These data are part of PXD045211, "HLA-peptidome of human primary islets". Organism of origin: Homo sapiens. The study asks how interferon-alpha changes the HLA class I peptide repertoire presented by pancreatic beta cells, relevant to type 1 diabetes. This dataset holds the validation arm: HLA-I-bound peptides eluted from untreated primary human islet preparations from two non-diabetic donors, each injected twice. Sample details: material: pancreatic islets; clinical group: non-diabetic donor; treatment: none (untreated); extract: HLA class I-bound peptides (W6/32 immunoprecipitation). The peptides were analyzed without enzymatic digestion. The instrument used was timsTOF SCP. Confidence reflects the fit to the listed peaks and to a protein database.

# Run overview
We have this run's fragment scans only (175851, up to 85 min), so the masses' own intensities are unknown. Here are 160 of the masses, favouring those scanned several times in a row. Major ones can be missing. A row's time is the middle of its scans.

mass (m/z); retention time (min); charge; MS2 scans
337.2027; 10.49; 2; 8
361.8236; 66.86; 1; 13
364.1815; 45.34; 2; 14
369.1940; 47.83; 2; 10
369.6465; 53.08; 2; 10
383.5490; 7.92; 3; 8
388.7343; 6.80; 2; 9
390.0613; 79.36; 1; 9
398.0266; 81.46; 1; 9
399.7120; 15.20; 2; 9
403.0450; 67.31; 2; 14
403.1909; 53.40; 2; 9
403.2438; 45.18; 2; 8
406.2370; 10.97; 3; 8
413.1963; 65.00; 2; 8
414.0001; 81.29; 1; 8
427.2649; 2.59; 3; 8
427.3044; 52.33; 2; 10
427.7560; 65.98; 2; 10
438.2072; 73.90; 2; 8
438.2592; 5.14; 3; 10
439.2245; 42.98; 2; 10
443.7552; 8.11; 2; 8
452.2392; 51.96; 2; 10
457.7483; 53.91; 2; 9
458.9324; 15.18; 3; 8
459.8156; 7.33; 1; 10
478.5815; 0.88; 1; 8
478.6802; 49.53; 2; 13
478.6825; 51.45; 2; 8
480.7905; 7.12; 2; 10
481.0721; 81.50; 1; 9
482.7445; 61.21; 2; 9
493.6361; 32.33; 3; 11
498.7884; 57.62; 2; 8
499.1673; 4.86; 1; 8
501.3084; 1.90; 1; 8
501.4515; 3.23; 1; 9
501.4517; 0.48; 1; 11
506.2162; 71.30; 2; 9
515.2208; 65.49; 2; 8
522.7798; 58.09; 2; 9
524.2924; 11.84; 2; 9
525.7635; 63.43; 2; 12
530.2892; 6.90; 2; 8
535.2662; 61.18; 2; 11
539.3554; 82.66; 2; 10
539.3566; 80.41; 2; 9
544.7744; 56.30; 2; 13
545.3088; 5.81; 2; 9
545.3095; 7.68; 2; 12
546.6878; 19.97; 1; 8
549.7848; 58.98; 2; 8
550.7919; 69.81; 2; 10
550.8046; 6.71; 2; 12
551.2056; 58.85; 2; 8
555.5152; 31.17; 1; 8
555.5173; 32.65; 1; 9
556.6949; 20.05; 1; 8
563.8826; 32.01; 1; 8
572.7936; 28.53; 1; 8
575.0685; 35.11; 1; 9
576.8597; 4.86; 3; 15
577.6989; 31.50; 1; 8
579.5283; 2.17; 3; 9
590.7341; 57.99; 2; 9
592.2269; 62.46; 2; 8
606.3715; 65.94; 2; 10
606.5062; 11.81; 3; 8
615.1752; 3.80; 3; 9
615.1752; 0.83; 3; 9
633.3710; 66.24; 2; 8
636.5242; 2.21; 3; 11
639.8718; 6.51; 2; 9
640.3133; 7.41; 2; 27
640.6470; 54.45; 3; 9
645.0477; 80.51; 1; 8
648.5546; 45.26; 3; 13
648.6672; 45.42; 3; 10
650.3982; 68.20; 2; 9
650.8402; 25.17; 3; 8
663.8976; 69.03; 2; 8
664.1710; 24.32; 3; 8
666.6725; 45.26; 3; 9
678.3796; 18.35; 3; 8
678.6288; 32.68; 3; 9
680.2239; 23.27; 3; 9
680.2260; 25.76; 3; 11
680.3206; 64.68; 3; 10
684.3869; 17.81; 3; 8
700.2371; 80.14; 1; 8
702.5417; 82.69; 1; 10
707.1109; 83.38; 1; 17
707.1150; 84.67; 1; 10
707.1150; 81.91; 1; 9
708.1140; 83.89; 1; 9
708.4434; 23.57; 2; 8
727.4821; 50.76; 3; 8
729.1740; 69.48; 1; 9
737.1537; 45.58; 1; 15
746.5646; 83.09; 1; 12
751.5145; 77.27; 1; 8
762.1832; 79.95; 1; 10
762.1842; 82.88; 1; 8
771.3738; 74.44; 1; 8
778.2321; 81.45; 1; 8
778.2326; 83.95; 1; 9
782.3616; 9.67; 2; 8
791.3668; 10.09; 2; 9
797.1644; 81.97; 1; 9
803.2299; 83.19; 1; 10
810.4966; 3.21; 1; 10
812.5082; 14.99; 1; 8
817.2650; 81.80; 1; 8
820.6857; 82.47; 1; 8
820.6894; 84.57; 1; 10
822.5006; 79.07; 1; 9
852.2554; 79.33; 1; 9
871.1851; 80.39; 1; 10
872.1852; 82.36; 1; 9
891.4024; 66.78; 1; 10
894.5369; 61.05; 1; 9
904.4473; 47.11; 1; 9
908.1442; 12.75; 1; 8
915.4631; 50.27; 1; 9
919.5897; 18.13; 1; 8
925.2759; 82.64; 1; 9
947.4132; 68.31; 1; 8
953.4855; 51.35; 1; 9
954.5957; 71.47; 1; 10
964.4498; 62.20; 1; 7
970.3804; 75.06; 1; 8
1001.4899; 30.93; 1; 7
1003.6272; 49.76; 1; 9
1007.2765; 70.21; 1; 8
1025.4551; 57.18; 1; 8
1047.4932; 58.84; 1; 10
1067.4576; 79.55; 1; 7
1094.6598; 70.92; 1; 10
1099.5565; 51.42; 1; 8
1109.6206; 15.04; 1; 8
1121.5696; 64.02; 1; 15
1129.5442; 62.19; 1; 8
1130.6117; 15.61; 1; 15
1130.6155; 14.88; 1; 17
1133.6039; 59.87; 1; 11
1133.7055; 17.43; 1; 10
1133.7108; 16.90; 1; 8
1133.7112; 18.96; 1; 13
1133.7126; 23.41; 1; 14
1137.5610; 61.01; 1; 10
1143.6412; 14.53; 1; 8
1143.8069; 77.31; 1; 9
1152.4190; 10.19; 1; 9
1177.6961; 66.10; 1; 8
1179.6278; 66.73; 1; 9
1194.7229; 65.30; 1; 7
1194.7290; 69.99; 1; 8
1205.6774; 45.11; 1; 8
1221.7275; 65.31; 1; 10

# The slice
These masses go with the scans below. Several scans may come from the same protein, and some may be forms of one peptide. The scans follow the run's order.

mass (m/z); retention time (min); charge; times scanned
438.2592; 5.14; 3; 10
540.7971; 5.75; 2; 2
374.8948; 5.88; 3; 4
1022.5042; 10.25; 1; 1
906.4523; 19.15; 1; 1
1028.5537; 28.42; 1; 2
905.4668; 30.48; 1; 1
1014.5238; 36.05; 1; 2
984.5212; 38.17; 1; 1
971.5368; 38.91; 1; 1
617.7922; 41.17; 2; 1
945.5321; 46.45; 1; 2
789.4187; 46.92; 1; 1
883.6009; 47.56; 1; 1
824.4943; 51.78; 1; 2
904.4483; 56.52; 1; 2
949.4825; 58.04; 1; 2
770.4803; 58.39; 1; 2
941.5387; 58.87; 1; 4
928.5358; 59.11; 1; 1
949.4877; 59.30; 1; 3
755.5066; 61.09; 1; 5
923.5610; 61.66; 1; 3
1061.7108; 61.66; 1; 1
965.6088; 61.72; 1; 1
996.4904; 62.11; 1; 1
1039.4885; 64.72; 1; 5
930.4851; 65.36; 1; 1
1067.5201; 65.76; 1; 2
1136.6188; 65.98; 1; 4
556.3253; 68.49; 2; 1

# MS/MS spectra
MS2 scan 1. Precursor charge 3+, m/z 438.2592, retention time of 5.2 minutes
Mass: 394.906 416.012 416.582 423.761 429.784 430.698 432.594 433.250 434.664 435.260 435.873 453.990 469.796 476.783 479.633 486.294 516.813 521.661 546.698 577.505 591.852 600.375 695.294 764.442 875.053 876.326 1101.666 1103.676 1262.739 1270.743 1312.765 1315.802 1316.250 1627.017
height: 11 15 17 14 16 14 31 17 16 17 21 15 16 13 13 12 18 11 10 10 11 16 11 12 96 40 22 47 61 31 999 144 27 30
Sequence: no confident match

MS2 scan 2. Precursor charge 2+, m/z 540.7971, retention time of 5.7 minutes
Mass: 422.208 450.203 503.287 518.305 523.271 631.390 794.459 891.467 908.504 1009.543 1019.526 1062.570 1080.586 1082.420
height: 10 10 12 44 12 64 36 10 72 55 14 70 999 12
Sequence: ATNYITRNK [near certain]
Protein: Pescadillo homolog (PES1, O00541)
Ion assignments:
m/z 422.21: a4
m/z 450.20: b4
m/z 518.31: y4
m/z 631.39: y5
m/z 794.46: y6
m/z 891.47: y7-NH3
m/z 908.50: y7
m/z 1009.54: y8
m/z 1080.59: precursor

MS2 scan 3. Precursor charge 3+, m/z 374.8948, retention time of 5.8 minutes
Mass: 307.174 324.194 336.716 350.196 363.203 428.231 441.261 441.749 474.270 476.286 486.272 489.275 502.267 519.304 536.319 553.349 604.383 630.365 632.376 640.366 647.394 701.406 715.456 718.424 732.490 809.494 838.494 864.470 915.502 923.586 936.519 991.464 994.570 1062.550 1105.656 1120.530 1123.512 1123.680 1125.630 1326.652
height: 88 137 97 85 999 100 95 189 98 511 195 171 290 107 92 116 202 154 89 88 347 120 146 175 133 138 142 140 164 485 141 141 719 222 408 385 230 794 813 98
Sequence: KLYNKITSR [near certain]
Protein: Polyribonucleotide 5'-hydroxyl-kinase Clp1 (CLP1, Q92989)
Ion assignments:
m/z 324.19: b5^2+
m/z 363.20: y3
m/z 441.26: y7^2+
m/z 476.29: y4
m/z 489.28: y8-NH3^2+
m/z 502.27: b4-NH3
m/z 519.30: b4
m/z 604.38: y5
m/z 630.37: b5-NH3
m/z 647.39: b5
m/z 701.41: y6-NH3
m/z 718.42: y6
m/z 864.47: y7-NH3
m/z 994.57: y8

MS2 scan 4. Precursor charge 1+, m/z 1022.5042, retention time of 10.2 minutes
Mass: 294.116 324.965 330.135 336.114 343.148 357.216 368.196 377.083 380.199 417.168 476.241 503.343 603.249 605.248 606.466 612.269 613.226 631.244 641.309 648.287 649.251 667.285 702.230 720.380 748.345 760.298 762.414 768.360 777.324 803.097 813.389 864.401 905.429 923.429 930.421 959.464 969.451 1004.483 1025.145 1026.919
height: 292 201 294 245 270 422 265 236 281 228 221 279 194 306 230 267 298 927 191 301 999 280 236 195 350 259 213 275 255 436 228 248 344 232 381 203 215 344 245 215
Sequence: SQSNMTQKV [near certain]
Protein: CCR4-NOT transcription complex subunit 1 (CNOT1, A5YKK6)
Ion assignments:
m/z 417.17: b4
m/z 631.24: b6-H2O
m/z 649.25: b6
m/z 720.38: y6
m/z 760.30: b7-NH3
m/z 777.32: b7
m/z 905.43: b8
m/z 1004.48: precursor-H2O

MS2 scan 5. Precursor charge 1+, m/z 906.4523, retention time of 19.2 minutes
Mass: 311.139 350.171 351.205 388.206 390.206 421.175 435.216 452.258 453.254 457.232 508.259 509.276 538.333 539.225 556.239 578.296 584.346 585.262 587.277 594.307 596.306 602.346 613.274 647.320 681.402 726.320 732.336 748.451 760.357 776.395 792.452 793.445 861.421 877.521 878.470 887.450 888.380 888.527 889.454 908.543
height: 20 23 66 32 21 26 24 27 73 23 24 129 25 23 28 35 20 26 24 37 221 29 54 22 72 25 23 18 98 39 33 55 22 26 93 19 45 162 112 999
Sequence: FYSGTGFK [near certain]
Protein: V-type proton ATPase 116 kDa subunit a 1 (ATP6V0A1, Q93050)
Ion assignments:
m/z 311.14: b2
m/z 351.21: y3
m/z 435.22: y4-NH3
m/z 452.26: y4
m/z 509.28: y5
m/z 556.24: b5
m/z 578.30: y6-H2O
m/z 596.31: y6
m/z 613.27: b6
m/z 732.34: a7
m/z 760.36: b7

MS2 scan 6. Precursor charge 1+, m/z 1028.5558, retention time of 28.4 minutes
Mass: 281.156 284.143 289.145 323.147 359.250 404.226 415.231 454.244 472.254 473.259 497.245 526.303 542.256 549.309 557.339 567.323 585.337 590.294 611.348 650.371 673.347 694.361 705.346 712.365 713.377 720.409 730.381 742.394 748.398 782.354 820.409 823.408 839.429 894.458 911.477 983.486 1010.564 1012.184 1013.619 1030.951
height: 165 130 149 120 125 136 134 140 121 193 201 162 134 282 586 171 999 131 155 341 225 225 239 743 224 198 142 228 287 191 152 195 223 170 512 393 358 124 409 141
Sequence: AQSKGIYYV [near certain]
Protein: Alpha-1,3-mannosyl-glycoprotein 4-beta-N-acetylglucosaminyltransferase B (MGAT4B, Q9UQ53)
Ion assignments:
m/z 281.16: y2
m/z 415.23: b4
m/z 454.24: b5-H2O
m/z 472.25: b5
m/z 497.25: int(GIYY)
m/z 557.34: a6
m/z 567.32: b6-H2O
m/z 585.34: b6
m/z 720.41: a7
m/z 730.38: b7-H2O
m/z 748.40: b7
m/z 894.46: b8-NH3
m/z 911.48: b8

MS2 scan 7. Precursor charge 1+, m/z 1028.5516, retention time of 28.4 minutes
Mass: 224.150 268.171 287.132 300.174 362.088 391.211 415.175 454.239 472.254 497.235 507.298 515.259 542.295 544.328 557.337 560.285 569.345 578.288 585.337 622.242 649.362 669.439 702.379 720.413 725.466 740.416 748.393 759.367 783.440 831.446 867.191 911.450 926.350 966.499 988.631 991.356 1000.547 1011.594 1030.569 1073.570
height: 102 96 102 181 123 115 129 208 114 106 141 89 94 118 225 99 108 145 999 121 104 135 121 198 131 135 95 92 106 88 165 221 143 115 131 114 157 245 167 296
Same precursor as scan 6 and at about the same time. Recurring here: that scan's b5, b6 and b7.
Sequence: AQSKGIYYV [near certain]
Protein: Alpha-1,3-mannosyl-glycoprotein 4-beta-N-acetylglucosaminyltransferase B (MGAT4B, Q9UQ53)
Ion assignments:
m/z 287.13: b3
m/z 454.24: b5-H2O
m/z 472.25: b5
m/z 497.24: int(GIYY)
m/z 557.34: a6
m/z 585.34: b6
m/z 748.39: b7
m/z 911.45: b8

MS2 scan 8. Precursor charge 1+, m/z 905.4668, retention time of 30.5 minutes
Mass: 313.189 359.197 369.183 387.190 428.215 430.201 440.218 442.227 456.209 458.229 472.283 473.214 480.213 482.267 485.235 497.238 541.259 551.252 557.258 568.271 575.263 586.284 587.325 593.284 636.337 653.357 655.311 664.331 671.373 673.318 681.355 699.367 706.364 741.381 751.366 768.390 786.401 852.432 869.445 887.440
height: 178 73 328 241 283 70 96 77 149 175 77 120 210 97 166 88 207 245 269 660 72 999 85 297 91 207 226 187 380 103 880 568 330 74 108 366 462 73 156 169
Sequence: AQIDGTLST [near certain]
Protein: Charged multivesicular body protein 4b (CHMP4B, Q9H444) (or a close relative)
Ion assignments:
m/z 313.19: b3
m/z 359.20: int(GTLS)
m/z 387.19: int(IDGT)
m/z 428.22: b4
m/z 485.24: b5
m/z 568.27: b6-H2O
m/z 575.26: y6-H2O
m/z 586.28: b6
m/z 593.28: y6
m/z 671.37: a7
m/z 681.36: b7-H2O
m/z 699.37: b7
m/z 706.36: y7
m/z 768.39: b8-H2O
m/z 786.40: b8
m/z 887.44: precursor-H2O

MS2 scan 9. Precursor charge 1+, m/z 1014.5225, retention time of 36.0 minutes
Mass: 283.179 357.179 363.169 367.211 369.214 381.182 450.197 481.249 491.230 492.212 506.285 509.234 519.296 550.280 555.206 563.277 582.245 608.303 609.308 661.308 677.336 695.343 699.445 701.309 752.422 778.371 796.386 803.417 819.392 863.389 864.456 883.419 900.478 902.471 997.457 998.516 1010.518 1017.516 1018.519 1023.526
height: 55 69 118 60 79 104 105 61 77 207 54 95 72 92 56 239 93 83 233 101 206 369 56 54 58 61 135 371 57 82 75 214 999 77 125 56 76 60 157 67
Sequence: NPPAEVSTSL [near certain]
Protein: Alpha-1,3-mannosyl-glycoprotein 4-beta-N-acetylglucosaminyltransferase B (MGAT4B, Q9UQ53) (or a close relative)
Ion assignments:
m/z 481.25: a5
m/z 491.23: b5-H2O
m/z 492.21: b5-NH3
m/z 506.29: y5
m/z 509.23: b5
m/z 608.30: b6
m/z 677.34: b7-H2O
m/z 695.34: b7
m/z 778.37: b8-H2O
m/z 796.39: b8
m/z 803.42: y8
m/z 883.42: b9
m/z 900.48: y9

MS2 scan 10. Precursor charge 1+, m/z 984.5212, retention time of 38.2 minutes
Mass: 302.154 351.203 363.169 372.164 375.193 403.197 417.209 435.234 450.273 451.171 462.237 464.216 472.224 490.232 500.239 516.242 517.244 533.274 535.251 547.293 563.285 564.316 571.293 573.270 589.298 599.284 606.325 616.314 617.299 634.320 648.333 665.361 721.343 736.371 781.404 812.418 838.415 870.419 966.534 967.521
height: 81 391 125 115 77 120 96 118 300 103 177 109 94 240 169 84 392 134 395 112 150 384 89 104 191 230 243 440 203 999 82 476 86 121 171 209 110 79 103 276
Sequence: ATFTNVFGK [near certain]
Protein: Ankyrin repeat and KH domain-containing protein 1 (ANKHD1, Q8IWZ3)
Ion assignments:
m/z 351.20: y3
m/z 363.17: int(FTN)
m/z 403.20: b4-H2O
m/z 450.27: y4
m/z 462.24: int(FTNV)
m/z 464.22: int(TFTN)
m/z 517.24: b5-H2O
m/z 535.25: b5
m/z 547.29: y5-NH3
m/z 564.32: y5
m/z 606.33: a6
m/z 616.31: b6-H2O
m/z 617.30: b6-NH3
m/z 634.32: b6
m/z 648.33: y6-NH3
m/z 665.36: y6
m/z 812.42: y7
m/z 838.42: b8

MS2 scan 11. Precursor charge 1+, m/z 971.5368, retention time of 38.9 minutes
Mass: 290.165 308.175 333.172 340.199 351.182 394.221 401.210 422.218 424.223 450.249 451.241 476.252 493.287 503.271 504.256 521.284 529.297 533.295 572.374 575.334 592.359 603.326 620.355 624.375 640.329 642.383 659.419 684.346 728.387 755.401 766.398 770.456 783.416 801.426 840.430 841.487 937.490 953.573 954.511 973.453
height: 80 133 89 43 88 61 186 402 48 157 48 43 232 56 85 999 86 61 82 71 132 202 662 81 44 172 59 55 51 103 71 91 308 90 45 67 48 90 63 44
Sequence: GLHNVVYGI [near certain]
Protein: CCR4-NOT transcription complex subunit 1 (CNOT1, A5YKK6)
Ion assignments:
m/z 308.18: b3
m/z 351.18: int(HNV)
m/z 394.22: a4
m/z 422.22: b4
m/z 450.25: int(HNVV)
m/z 451.24: y4
m/z 476.25: int(NVVY)
m/z 493.29: a5
m/z 503.27: b5-H2O
m/z 504.26: b5-NH3
m/z 521.28: b5
m/z 592.36: a6
m/z 603.33: b6-NH3
m/z 620.36: b6
m/z 766.40: b7-NH3
m/z 783.42: b7
m/z 801.43: y7
m/z 840.43: b8
m/z 954.51: precursor-NH3

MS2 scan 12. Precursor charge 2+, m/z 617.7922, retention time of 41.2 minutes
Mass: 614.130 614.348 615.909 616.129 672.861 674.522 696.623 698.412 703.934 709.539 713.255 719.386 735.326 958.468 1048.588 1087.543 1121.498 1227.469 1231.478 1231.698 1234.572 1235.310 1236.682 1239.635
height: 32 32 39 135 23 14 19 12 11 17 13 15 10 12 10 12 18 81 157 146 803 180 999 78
Sequence: no peptide assigned

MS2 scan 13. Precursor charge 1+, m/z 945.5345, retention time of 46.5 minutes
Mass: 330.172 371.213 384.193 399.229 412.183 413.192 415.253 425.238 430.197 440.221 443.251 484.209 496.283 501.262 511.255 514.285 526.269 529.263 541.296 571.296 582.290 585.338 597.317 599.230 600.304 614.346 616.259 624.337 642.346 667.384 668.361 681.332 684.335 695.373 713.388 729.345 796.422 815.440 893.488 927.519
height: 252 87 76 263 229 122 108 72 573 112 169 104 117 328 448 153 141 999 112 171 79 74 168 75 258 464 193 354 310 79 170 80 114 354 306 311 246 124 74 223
Sequence: AQTEVIATL [very likely]; alternatively ADDKVAILT [long shot]
The evidence is split between these peptides.
Protein: C-X-C motif chemokine 2 (CXCL2, P19875) (or a close relative)
Ion assignments for the first candidate:
m/z 412.18: b4-H2O
m/z 413.19: b4-H2O iso1
m/z 430.20: b4
m/z 443.25: int(TEVI)
m/z 501.26: a5
m/z 511.26: b5-H2O
m/z 529.26: b5
m/z 614.35: a6
m/z 624.34: b6-H2O
m/z 642.35: b6
m/z 695.37: b7-H2O
m/z 713.39: b7
m/z 796.42: b8-H2O
m/z 927.52: precursor-H2O

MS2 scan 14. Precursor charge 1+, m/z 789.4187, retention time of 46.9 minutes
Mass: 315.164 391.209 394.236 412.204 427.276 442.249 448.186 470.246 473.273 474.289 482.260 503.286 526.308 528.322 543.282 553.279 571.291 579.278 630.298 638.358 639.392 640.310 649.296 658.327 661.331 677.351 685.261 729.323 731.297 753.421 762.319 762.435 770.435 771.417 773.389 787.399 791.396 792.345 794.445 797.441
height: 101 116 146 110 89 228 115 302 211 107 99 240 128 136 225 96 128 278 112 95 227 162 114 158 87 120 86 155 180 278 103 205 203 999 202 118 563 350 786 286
Sequence: PLAGMTSL [near certain]
Protein: CCR4-NOT transcription complex subunit 1 (CNOT1, A5YKK6)
Ion assignments:
m/z 442.25: a5
m/z 470.25: b5
m/z 553.28: b6-H2O
m/z 571.29: b6
m/z 579.28: y6
m/z 640.31: b7-H2O
m/z 658.33: b7
m/z 771.42: precursor-H2O

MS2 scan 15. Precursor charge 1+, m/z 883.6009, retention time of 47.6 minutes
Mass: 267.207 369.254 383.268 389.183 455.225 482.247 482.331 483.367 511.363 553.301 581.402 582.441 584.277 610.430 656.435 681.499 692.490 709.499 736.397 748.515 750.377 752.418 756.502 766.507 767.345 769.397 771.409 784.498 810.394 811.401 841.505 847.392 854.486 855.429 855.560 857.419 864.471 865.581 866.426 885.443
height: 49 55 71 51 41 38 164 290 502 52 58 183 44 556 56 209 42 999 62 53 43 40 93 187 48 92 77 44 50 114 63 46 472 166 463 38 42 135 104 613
Sequence: KVLGIVVGV [near certain]
Protein: CCR4-NOT transcription complex subunit 1 (CNOT1, A5YKK6)
Ion assignments:
m/z 369.25: int(GIVV)
m/z 383.27: int(VLGI)
m/z 483.37: a5
m/z 511.36: b5
m/z 582.44: a6
m/z 610.43: b6
m/z 656.44: y7
m/z 681.50: a7
m/z 709.50: b7
m/z 748.52: b8-H2O
m/z 865.58: precursor-H2O

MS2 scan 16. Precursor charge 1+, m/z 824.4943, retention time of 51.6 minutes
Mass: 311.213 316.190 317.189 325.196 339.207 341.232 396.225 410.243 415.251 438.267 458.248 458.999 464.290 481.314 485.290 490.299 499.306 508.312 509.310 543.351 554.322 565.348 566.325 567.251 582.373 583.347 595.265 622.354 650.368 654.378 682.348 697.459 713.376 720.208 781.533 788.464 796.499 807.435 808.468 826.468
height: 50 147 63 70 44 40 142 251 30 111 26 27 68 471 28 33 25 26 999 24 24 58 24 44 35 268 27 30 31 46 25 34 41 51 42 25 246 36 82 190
Sequence: GIAPAVPSI [near certain]
Protein: Histone deacetylase 4 (HDAC4, P56524)
Ion assignments:
m/z 311.21: a4
m/z 316.19: y3
m/z 317.19: y3 iso1
m/z 339.21: b4
m/z 410.24: b5
m/z 415.25: y4
m/z 481.31: a6
m/z 509.31: b6
m/z 565.35: y6-H2O
m/z 583.35: y6
m/z 654.38: y7
m/z 807.44: precursor-NH3

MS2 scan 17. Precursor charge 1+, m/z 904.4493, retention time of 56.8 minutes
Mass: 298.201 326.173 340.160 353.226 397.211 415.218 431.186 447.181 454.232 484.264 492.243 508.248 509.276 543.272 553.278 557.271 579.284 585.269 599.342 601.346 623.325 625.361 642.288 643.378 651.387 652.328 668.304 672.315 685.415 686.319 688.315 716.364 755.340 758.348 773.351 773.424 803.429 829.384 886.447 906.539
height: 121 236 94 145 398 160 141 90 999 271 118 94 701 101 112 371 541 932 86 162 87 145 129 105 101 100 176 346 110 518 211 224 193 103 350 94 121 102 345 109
Relative to scan 14, this peptide measures about 115.03 Da heavier. Shared peaks include that scan's y6. Shifted by that mass: scan 14's b5 to 585.27 (b6 here), b6 to 686.32 (b7 here), b7 to 773.35 (b8 here).
Sequence: DPLAGMTSL [near certain]
Protein: CCR4-NOT transcription complex subunit 1 (CNOT1, A5YKK6)
Ion assignments:
m/z 326.17: b3
m/z 397.21: b4
m/z 454.23: b5
m/z 508.25: y5
m/z 557.27: a6
m/z 579.28: y6
m/z 585.27: b6
m/z 668.30: b7-H2O
m/z 686.32: b7
m/z 755.34: b8-H2O
m/z 773.35: b8
m/z 886.45: precursor-H2O

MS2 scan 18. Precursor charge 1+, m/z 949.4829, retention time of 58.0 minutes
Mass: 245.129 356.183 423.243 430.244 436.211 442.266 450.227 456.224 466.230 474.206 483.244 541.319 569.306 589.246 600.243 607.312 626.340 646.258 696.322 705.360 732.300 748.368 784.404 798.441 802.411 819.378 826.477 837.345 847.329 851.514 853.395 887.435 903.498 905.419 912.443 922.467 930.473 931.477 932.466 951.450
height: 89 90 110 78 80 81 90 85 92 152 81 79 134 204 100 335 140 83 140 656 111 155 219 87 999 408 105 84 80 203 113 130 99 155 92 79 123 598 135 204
Sequence: FPPNLGSAF [near certain]
Protein: CCR4-NOT transcription complex subunit 1 (CNOT1, A5YKK6)
Ion assignments:
m/z 245.13: b2
m/z 456.22: b4
m/z 541.32: a5
m/z 569.31: b5
m/z 626.34: b6
m/z 705.36: y7
m/z 784.40: b8
m/z 802.41: y8
m/z 931.48: precursor-H2O
m/z 932.47: precursor-NH3

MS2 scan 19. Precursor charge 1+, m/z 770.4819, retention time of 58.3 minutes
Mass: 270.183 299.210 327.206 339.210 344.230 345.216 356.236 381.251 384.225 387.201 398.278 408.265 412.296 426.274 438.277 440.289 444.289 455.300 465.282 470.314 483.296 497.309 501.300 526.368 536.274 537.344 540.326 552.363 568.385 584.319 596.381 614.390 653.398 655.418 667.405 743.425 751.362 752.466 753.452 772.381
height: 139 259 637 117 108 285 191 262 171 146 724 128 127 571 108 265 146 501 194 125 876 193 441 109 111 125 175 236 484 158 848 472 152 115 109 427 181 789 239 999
Sequence: GVLGVGLGV [very likely]
Protein: Protein spinster homolog 1 (SPNS1, Q9H2V7)
Ion assignments:
m/z 270.18: b3
m/z 299.21: a4
m/z 327.21: b4
m/z 345.22: y4
m/z 398.28: a5
m/z 408.27: b5-H2O
m/z 426.27: b5
m/z 444.29: y5
m/z 455.30: a6
m/z 465.28: b6-H2O
m/z 483.30: b6
m/z 568.39: a7
m/z 596.38: b7
m/z 614.39: y7
m/z 653.40: b8
m/z 752.47: precursor-H2O
m/z 753.45: precursor-NH3

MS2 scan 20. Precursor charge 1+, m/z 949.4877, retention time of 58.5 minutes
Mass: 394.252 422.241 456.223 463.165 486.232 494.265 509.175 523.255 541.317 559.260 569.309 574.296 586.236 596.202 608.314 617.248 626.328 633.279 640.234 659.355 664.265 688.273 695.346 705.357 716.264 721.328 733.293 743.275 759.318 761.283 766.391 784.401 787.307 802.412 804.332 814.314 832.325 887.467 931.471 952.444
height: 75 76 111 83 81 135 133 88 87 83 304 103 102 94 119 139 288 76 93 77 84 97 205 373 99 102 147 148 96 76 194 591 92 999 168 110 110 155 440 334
The same precursor as scan 18. The peaks in common include that scan's b4, b5, b6, b8, y7 and y8.
Sequence: FPPNLGSAF [near certain]
Protein: CCR4-NOT transcription complex subunit 1 (CNOT1, A5YKK6)
Ion assignments:
m/z 422.24: int(PPNL)
m/z 456.22: b4
m/z 494.27: y5
m/z 541.32: a5
m/z 569.31: b5
m/z 608.31: y6
m/z 626.33: b6
m/z 695.35: b7-H2O
m/z 705.36: y7
m/z 766.39: b8-H2O
m/z 784.40: b8
m/z 802.41: y8
m/z 931.47: precursor-H2O

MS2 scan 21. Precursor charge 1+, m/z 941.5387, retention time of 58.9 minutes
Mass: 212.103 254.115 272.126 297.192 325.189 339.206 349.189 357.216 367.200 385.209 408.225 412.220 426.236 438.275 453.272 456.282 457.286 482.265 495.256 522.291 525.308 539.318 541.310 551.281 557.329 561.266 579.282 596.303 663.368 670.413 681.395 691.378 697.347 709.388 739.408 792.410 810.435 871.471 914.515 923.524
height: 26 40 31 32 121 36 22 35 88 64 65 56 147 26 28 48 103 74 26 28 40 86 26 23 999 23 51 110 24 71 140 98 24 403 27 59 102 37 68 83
Sequence: SPSLPNITL [near certain]
Protein: Histone deacetylase 4 (HDAC4, P56524) (or a close relative)
Ion assignments:
m/z 212.10: int(PN)
m/z 272.13: b3
m/z 325.19: int(LPN)
m/z 357.22: a4
m/z 367.20: b4-H2O
m/z 385.21: b4
m/z 412.22: int(SLPN)
m/z 426.24: int(PNIT)
m/z 438.28: int(LPNI)
m/z 482.27: b5
m/z 539.32: y5-H2O
m/z 557.33: y5
m/z 579.28: b6-NH3
m/z 596.30: b6
m/z 670.41: y6
m/z 681.40: a7
m/z 691.38: b7-H2O
m/z 709.39: b7
m/z 810.44: b8
m/z 923.52: precursor-H2O

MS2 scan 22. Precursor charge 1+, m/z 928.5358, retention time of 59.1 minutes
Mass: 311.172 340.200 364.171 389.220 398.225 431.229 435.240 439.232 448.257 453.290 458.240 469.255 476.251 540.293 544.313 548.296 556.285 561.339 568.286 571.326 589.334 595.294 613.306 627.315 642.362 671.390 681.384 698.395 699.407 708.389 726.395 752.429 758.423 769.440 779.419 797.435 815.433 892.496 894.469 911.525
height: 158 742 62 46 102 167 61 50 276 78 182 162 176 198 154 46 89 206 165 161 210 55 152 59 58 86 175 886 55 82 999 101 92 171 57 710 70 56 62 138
Sequence: GLSAFLHAL [likely]; alternatively GLSAFLHAI [long shot]
These differ only by I and L, which have the same mass.
Protein: V-type proton ATPase 116 kDa subunit a 1 (ATP6V0A1, Q93050) (or a close relative)
Ion assignments for the first candidate:
m/z 311.17: b4-H2O
m/z 340.20: y3
m/z 398.23: int(FLH)
m/z 448.26: a5
m/z 453.29: y4
m/z 458.24: b5-H2O
m/z 469.26: int(AFLH)
m/z 476.25: b5
m/z 561.34: a6
m/z 571.33: b6-H2O
m/z 589.33: b6
m/z 671.39: y6
m/z 698.40: a7
m/z 699.41: a7 iso1
m/z 708.39: b7-H2O
m/z 726.40: b7
m/z 758.42: y7
m/z 769.44: a8
m/z 779.42: b8-H2O
m/z 797.44: b8

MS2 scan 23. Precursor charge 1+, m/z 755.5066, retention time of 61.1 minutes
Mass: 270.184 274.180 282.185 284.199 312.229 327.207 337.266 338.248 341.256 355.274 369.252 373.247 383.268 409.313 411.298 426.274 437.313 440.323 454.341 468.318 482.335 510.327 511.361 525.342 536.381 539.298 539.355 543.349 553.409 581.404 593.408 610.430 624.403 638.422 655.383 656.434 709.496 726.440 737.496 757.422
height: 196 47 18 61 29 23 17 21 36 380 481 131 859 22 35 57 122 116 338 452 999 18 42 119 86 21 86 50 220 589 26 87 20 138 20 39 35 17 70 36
Relative to scan 15, this peptide measures about 128.09 Da lighter. Recurring here: scan 15's y7. Moved by the same mass: scan 15's b5 to 383.27 (b4 here), b6 to 482.34 (b5 here), b7 to 581.40 (b6 here).
Sequence: VLGIVVGV [near certain]
Protein: CCR4-NOT transcription complex subunit 1 (CNOT1, A5YKK6)
Ion assignments:
m/z 270.18: b3
m/z 274.18: y3
m/z 284.20: int(LGI)
m/z 312.23: int(IVV)
m/z 355.27: a4
m/z 369.25: int(GIVV)
m/z 373.25: y4
m/z 383.27: b4
m/z 454.34: a5
m/z 482.34: b5
m/z 543.35: y6
m/z 553.41: a6
m/z 581.40: b6
m/z 610.43: a7
m/z 638.42: b7
m/z 656.43: y7
m/z 737.50: precursor-H2O

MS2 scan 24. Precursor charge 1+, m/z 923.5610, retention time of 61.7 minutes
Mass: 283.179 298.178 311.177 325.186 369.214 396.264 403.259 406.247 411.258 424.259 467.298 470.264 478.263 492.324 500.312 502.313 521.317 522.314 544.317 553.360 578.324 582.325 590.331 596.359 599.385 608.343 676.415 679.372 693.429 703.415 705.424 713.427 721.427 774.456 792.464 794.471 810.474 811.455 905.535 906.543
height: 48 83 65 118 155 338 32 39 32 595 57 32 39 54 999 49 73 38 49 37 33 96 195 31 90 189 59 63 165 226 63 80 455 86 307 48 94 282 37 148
Sequence: LPNVPSIAL [near certain]
Protein: Charged multivesicular body protein 4b (CHMP4B, Q9H444) (or a close relative)
Ion assignments:
m/z 298.18: int(PSI)
m/z 311.18: int(PNV)
m/z 325.19: b3
m/z 369.21: int(PSIA)
m/z 396.26: a4
m/z 403.26: y4
m/z 406.25: b4-H2O
m/z 424.26: b4
m/z 500.31: y5
m/z 521.32: b5
m/z 522.31: b5 iso1
m/z 590.33: b6-H2O
m/z 599.39: y6
m/z 608.34: b6
m/z 693.43: a7
m/z 703.42: b7-H2O
m/z 713.43: y7
m/z 721.43: b7
m/z 774.46: b8-H2O
m/z 792.46: b8
m/z 810.47: y8
m/z 905.54: precursor-H2O
m/z 906.54: precursor-NH3

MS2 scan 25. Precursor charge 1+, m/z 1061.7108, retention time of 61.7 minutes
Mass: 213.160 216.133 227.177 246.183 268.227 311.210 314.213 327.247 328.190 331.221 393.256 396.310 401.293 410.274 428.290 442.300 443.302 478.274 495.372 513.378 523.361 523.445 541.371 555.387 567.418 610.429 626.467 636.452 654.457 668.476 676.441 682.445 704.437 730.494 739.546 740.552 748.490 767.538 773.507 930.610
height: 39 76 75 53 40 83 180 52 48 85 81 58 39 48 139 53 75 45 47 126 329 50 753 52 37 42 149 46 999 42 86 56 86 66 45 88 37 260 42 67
Sequence: LLSKVLIYL [near certain]
Protein: TATA-binding protein-associated factor 172 (BTAF1, O14981)
Ion assignments:
m/z 213.16: int(VL)
m/z 216.13: int(SK)
m/z 227.18: b2
m/z 314.21: b3
m/z 428.29: int(LSKV)
m/z 442.30: b4
m/z 513.38: a5
m/z 523.36: b5-H2O
m/z 541.37: b5
m/z 626.47: a6
m/z 636.45: b6-H2O
m/z 654.46: b6
m/z 739.55: a7
m/z 748.49: y6
m/z 767.54: b7
m/z 930.61: b8

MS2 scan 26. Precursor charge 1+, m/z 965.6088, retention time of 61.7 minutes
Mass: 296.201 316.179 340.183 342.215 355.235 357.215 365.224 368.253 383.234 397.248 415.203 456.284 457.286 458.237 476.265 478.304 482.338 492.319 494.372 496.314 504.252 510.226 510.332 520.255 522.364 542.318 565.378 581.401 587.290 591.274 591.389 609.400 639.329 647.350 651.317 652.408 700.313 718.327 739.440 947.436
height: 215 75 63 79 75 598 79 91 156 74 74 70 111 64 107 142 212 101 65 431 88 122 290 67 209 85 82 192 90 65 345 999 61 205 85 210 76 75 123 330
Sequence: LLSPVVPQI [near certain]
Protein: Nuclear pore complex protein Nup93 (NUP93, Q8N1F7)
Ion assignments:
m/z 296.20: int(PVV)
m/z 357.22: y3
m/z 383.23: int(SPVV)
m/z 397.25: int(LSPV)
m/z 456.28: y4
m/z 482.34: a5
m/z 492.32: b5-H2O
m/z 510.33: b5
m/z 581.40: a6
m/z 591.39: b6-H2O
m/z 609.40: b6
m/z 652.41: y6
m/z 739.44: y7

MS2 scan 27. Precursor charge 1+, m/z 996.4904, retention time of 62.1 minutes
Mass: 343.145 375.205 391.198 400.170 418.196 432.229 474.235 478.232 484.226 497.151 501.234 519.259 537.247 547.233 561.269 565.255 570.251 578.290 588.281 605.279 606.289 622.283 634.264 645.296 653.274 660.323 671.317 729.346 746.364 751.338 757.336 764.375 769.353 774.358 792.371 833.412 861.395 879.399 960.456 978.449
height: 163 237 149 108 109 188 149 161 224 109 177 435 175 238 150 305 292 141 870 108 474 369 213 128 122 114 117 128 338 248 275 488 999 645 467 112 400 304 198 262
Sequence: NIFGSSWSV [near certain]
Protein: V-type proton ATPase 116 kDa subunit a 1 (ATP6V0A1, Q93050) (or a close relative)
Ion assignments:
m/z 375.21: b3
m/z 391.20: y3
m/z 432.23: b4
m/z 478.23: y4
m/z 519.26: b5
m/z 565.26: y5
m/z 578.29: a6
m/z 588.28: b6-H2O
m/z 606.29: b6
m/z 622.28: y6
m/z 751.34: y7-H2O
m/z 764.38: a7
m/z 769.35: y7
m/z 774.36: b7-H2O
m/z 792.37: b7
m/z 861.40: b8-H2O
m/z 879.40: b8

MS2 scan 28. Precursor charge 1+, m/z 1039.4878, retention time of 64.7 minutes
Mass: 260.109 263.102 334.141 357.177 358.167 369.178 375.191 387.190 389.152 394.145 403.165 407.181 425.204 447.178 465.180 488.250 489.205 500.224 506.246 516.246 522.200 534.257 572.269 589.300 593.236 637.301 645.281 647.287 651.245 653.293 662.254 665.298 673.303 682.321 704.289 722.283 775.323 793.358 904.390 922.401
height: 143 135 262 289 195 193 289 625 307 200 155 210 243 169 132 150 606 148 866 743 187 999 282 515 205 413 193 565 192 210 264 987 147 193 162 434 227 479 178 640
Sequence: SLADFMQEV [near certain]
Protein: CCR4-NOT transcription complex subunit 1 (CNOT1, A5YKK6)
Ion assignments:
m/z 260.11: int(MQ)
m/z 263.10: int(DF)
m/z 334.14: int(ADF)
m/z 357.18: y3-H2O
m/z 369.18: b4-H2O
m/z 375.19: y3
m/z 387.19: b4
m/z 389.15: int(MQE)
m/z 394.15: int(DFM)
m/z 407.18: int(FMQ)
m/z 465.18: int(ADFM)
m/z 489.21: y4-NH3
m/z 516.25: b5-H2O
m/z 522.20: int(DFMQ)
m/z 534.26: b5
m/z 637.30: a6
m/z 647.29: b6-H2O
m/z 653.29: y5
m/z 665.30: b6
m/z 793.36: b7
m/z 904.39: b8-H2O
m/z 922.40: b8

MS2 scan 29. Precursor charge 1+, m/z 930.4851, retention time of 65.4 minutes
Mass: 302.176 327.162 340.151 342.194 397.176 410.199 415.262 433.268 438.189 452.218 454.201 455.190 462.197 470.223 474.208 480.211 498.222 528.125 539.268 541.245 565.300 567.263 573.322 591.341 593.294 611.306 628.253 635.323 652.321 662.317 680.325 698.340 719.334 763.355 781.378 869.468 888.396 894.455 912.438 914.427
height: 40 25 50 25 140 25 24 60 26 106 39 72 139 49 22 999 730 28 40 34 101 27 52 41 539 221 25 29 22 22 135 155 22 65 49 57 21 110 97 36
Sequence: (pyro)-QIDGTLSTI [near certain]
Protein: Charged multivesicular body protein 4b (CHMP4B, Q9H444) (or a close relative)
Ion assignments:
m/z 302.18: y3-H2O
m/z 340.15: b3
m/z 397.18: b4
m/z 415.26: y4-H2O
m/z 433.27: y4
m/z 470.22: a5
m/z 480.21: b5-H2O
m/z 498.22: b5
m/z 573.32: y6-H2O
m/z 591.34: y6
m/z 593.29: b6-H2O
m/z 611.31: b6
m/z 680.33: b7-H2O
m/z 698.34: b7
m/z 781.38: b8-H2O

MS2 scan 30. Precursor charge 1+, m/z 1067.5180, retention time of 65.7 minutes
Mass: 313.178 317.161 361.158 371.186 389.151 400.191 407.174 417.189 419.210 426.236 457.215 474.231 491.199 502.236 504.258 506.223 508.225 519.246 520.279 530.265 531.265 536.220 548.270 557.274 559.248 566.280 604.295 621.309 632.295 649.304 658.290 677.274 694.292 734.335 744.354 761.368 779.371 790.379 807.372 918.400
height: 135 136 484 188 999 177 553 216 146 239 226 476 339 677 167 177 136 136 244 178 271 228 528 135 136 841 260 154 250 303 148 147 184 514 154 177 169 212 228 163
Sequence: GMAEIFGTEL [very likely]
Protein: Polyribonucleotide 5'-hydroxyl-kinase Clp1 (CLP1, Q92989)
Ion assignments:
m/z 361.16: a4
m/z 389.15: b4
m/z 419.21: y4
m/z 502.24: b5
m/z 548.27: y5-H2O
m/z 566.28: y5
m/z 621.31: a6
m/z 649.30: b6
m/z 779.37: a8
m/z 807.37: b8
m/z 918.40: b9-H2O

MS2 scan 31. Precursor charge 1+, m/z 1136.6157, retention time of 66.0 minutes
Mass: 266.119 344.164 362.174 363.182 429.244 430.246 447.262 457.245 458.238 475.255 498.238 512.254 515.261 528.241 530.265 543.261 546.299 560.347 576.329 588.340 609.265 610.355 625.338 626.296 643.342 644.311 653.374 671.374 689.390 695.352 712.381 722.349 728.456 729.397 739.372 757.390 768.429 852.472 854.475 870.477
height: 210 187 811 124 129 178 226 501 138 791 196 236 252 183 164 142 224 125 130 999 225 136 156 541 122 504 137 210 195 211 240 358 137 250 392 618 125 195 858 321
Sequence: NPAPYTIITF [near certain]
Protein: V-type proton ATPase 116 kDa subunit a 1 (ATP6V0A1, Q93050) (or a close relative)
Ion assignments:
m/z 344.16: int(PYT-H2O)
m/z 362.17: int(PYT)
m/z 363.18: int(PYT) iso1
m/z 475.26: int(PYTI)
m/z 515.26: a5
m/z 530.27: int(PAPYT)
m/z 543.26: b5
m/z 588.34: int(PYTII)
m/z 626.30: b6-H2O
m/z 643.34: int(PAPYTI)
m/z 644.31: b6
m/z 689.39: int(PYTIIT)
m/z 729.40: a7
m/z 757.39: b7
m/z 852.47: b8-H2O
m/z 854.48: y7
m/z 870.48: b8

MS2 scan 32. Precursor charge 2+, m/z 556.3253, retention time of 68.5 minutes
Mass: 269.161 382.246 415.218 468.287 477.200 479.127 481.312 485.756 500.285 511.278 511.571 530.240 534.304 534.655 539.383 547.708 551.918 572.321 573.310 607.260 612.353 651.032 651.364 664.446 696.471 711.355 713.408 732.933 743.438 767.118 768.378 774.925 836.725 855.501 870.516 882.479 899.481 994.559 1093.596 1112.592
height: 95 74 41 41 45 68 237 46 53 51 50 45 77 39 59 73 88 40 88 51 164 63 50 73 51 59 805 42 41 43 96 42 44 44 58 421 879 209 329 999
Sequence: VLWTMVIHI [near certain]
Protein: V-type proton ATPase 116 kDa subunit a 1 (ATP6V0A1, Q93050)
Ion assignments:
m/z 269.16: y2
m/z 382.25: y3
m/z 481.31: y4
m/z 500.29: b4
m/z 612.35: y5
m/z 713.41: y6
m/z 899.48: y7
m/z 994.56: y8-H2O

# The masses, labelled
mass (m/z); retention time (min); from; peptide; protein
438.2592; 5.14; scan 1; not assigned; -
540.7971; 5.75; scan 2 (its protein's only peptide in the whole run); ATNYITRNK; PES1 (rests on one peptide)
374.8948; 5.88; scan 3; KLYNKITSR; CLP1
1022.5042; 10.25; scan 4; SQSNMTQKV; CNOT1
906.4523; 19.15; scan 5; FYSGTGFK; ATP6V0A1
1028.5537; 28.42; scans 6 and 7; AQSKGIYYV; MGAT4B
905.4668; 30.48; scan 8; AQIDGTLST; CHMP4B (or a close relative)
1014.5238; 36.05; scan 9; NPPAEVSTSL; MGAT4B (or a close relative)
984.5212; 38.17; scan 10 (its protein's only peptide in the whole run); ATFTNVFGK; ANKHD1 (rests on one peptide)
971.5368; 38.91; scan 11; GLHNVVYGI; CNOT1
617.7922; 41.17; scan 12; not assigned; -
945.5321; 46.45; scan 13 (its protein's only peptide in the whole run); AQTEVIATL; CXCL2 (or a close relative) (rests on one peptide)
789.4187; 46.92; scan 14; PLAGMTSL; CNOT1
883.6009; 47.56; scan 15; KVLGIVVGV; CNOT1
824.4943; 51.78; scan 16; GIAPAVPSI; HDAC4
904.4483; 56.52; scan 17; DPLAGMTSL; CNOT1
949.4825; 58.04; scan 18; FPPNLGSAF; CNOT1
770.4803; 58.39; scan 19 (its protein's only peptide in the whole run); GVLGVGLGV; SPNS1 (rests on one peptide)
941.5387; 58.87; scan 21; SPSLPNITL; HDAC4 (or a close relative)
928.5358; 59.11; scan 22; GLSAFLHAL (I or L uncertain); ATP6V0A1 (or a close relative)
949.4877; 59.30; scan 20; FPPNLGSAF; CNOT1
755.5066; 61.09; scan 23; VLGIVVGV; CNOT1
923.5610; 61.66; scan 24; LPNVPSIAL; CHMP4B (or a close relative)
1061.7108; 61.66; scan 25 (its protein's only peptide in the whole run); LLSKVLIYL; BTAF1 (rests on one peptide)
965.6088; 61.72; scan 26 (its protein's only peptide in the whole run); LLSPVVPQI; NUP93 (rests on one peptide)
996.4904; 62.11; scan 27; NIFGSSWSV; ATP6V0A1 (or a close relative)
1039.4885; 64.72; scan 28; SLADFMQEV; CNOT1
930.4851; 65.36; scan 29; (pyro)-QIDGTLSTI; CHMP4B (or a close relative)
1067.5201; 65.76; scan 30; GMAEIFGTEL; CLP1
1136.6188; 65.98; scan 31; NPAPYTIITF; ATP6V0A1 (or a close relative)
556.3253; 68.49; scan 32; VLWTMVIHI; ATP6V0A1

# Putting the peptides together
- Scans 3 and 30: 2 peptides of Polyribonucleotide 5'-hydroxyl-kinase Clp1 (CLP1, Q92989). These scans cover residues 40-49 and 198-206 of its 425 residues.
- Scans 4, 11, 14, 15, 17, 18, 20, 23 and 28: 8 peptides of CCR4-NOT transcription complex subunit 1 (CNOT1, A5YKK6). These scans cover residues 254-262, 373-381, 712-720, 736-744, 1107-1115 and 1965-1973 of its 2376 residues.
- Scans 5, 22, 27, 31 and 32: 5 peptides of V-type proton ATPase 116 kDa subunit a 1 (ATP6V0A1, Q93050). These scans cover residues 390-399, 473-481, 754-762, 795-803 and 814-821 of its 837 residues. 3 of the peptides could also come from a close relative.
- Scans 6, 7 and 9: 2 peptides of Alpha-1,3-mannosyl-glycoprotein 4-beta-N-acetylglucosaminyltransferase B (MGAT4B, Q9UQ53). These scans cover residues 256-264 and 398-407 of its 548 residues. 1 of the peptides could also come from a close relative.
- Scans 8, 24 and 29: 3 peptides of Charged multivesicular body protein 4b (CHMP4B, Q9H444). These scans cover residues 80-89 and 191-199 of its 224 residues. Each could also come from a close relative.
- Scans 16 and 21: 2 peptides of Histone deacetylase 4 (HDAC4, P56524). These scans cover residues 315-323 and 348-356 of its 1084 residues. 1 of the peptides could also come from a close relative.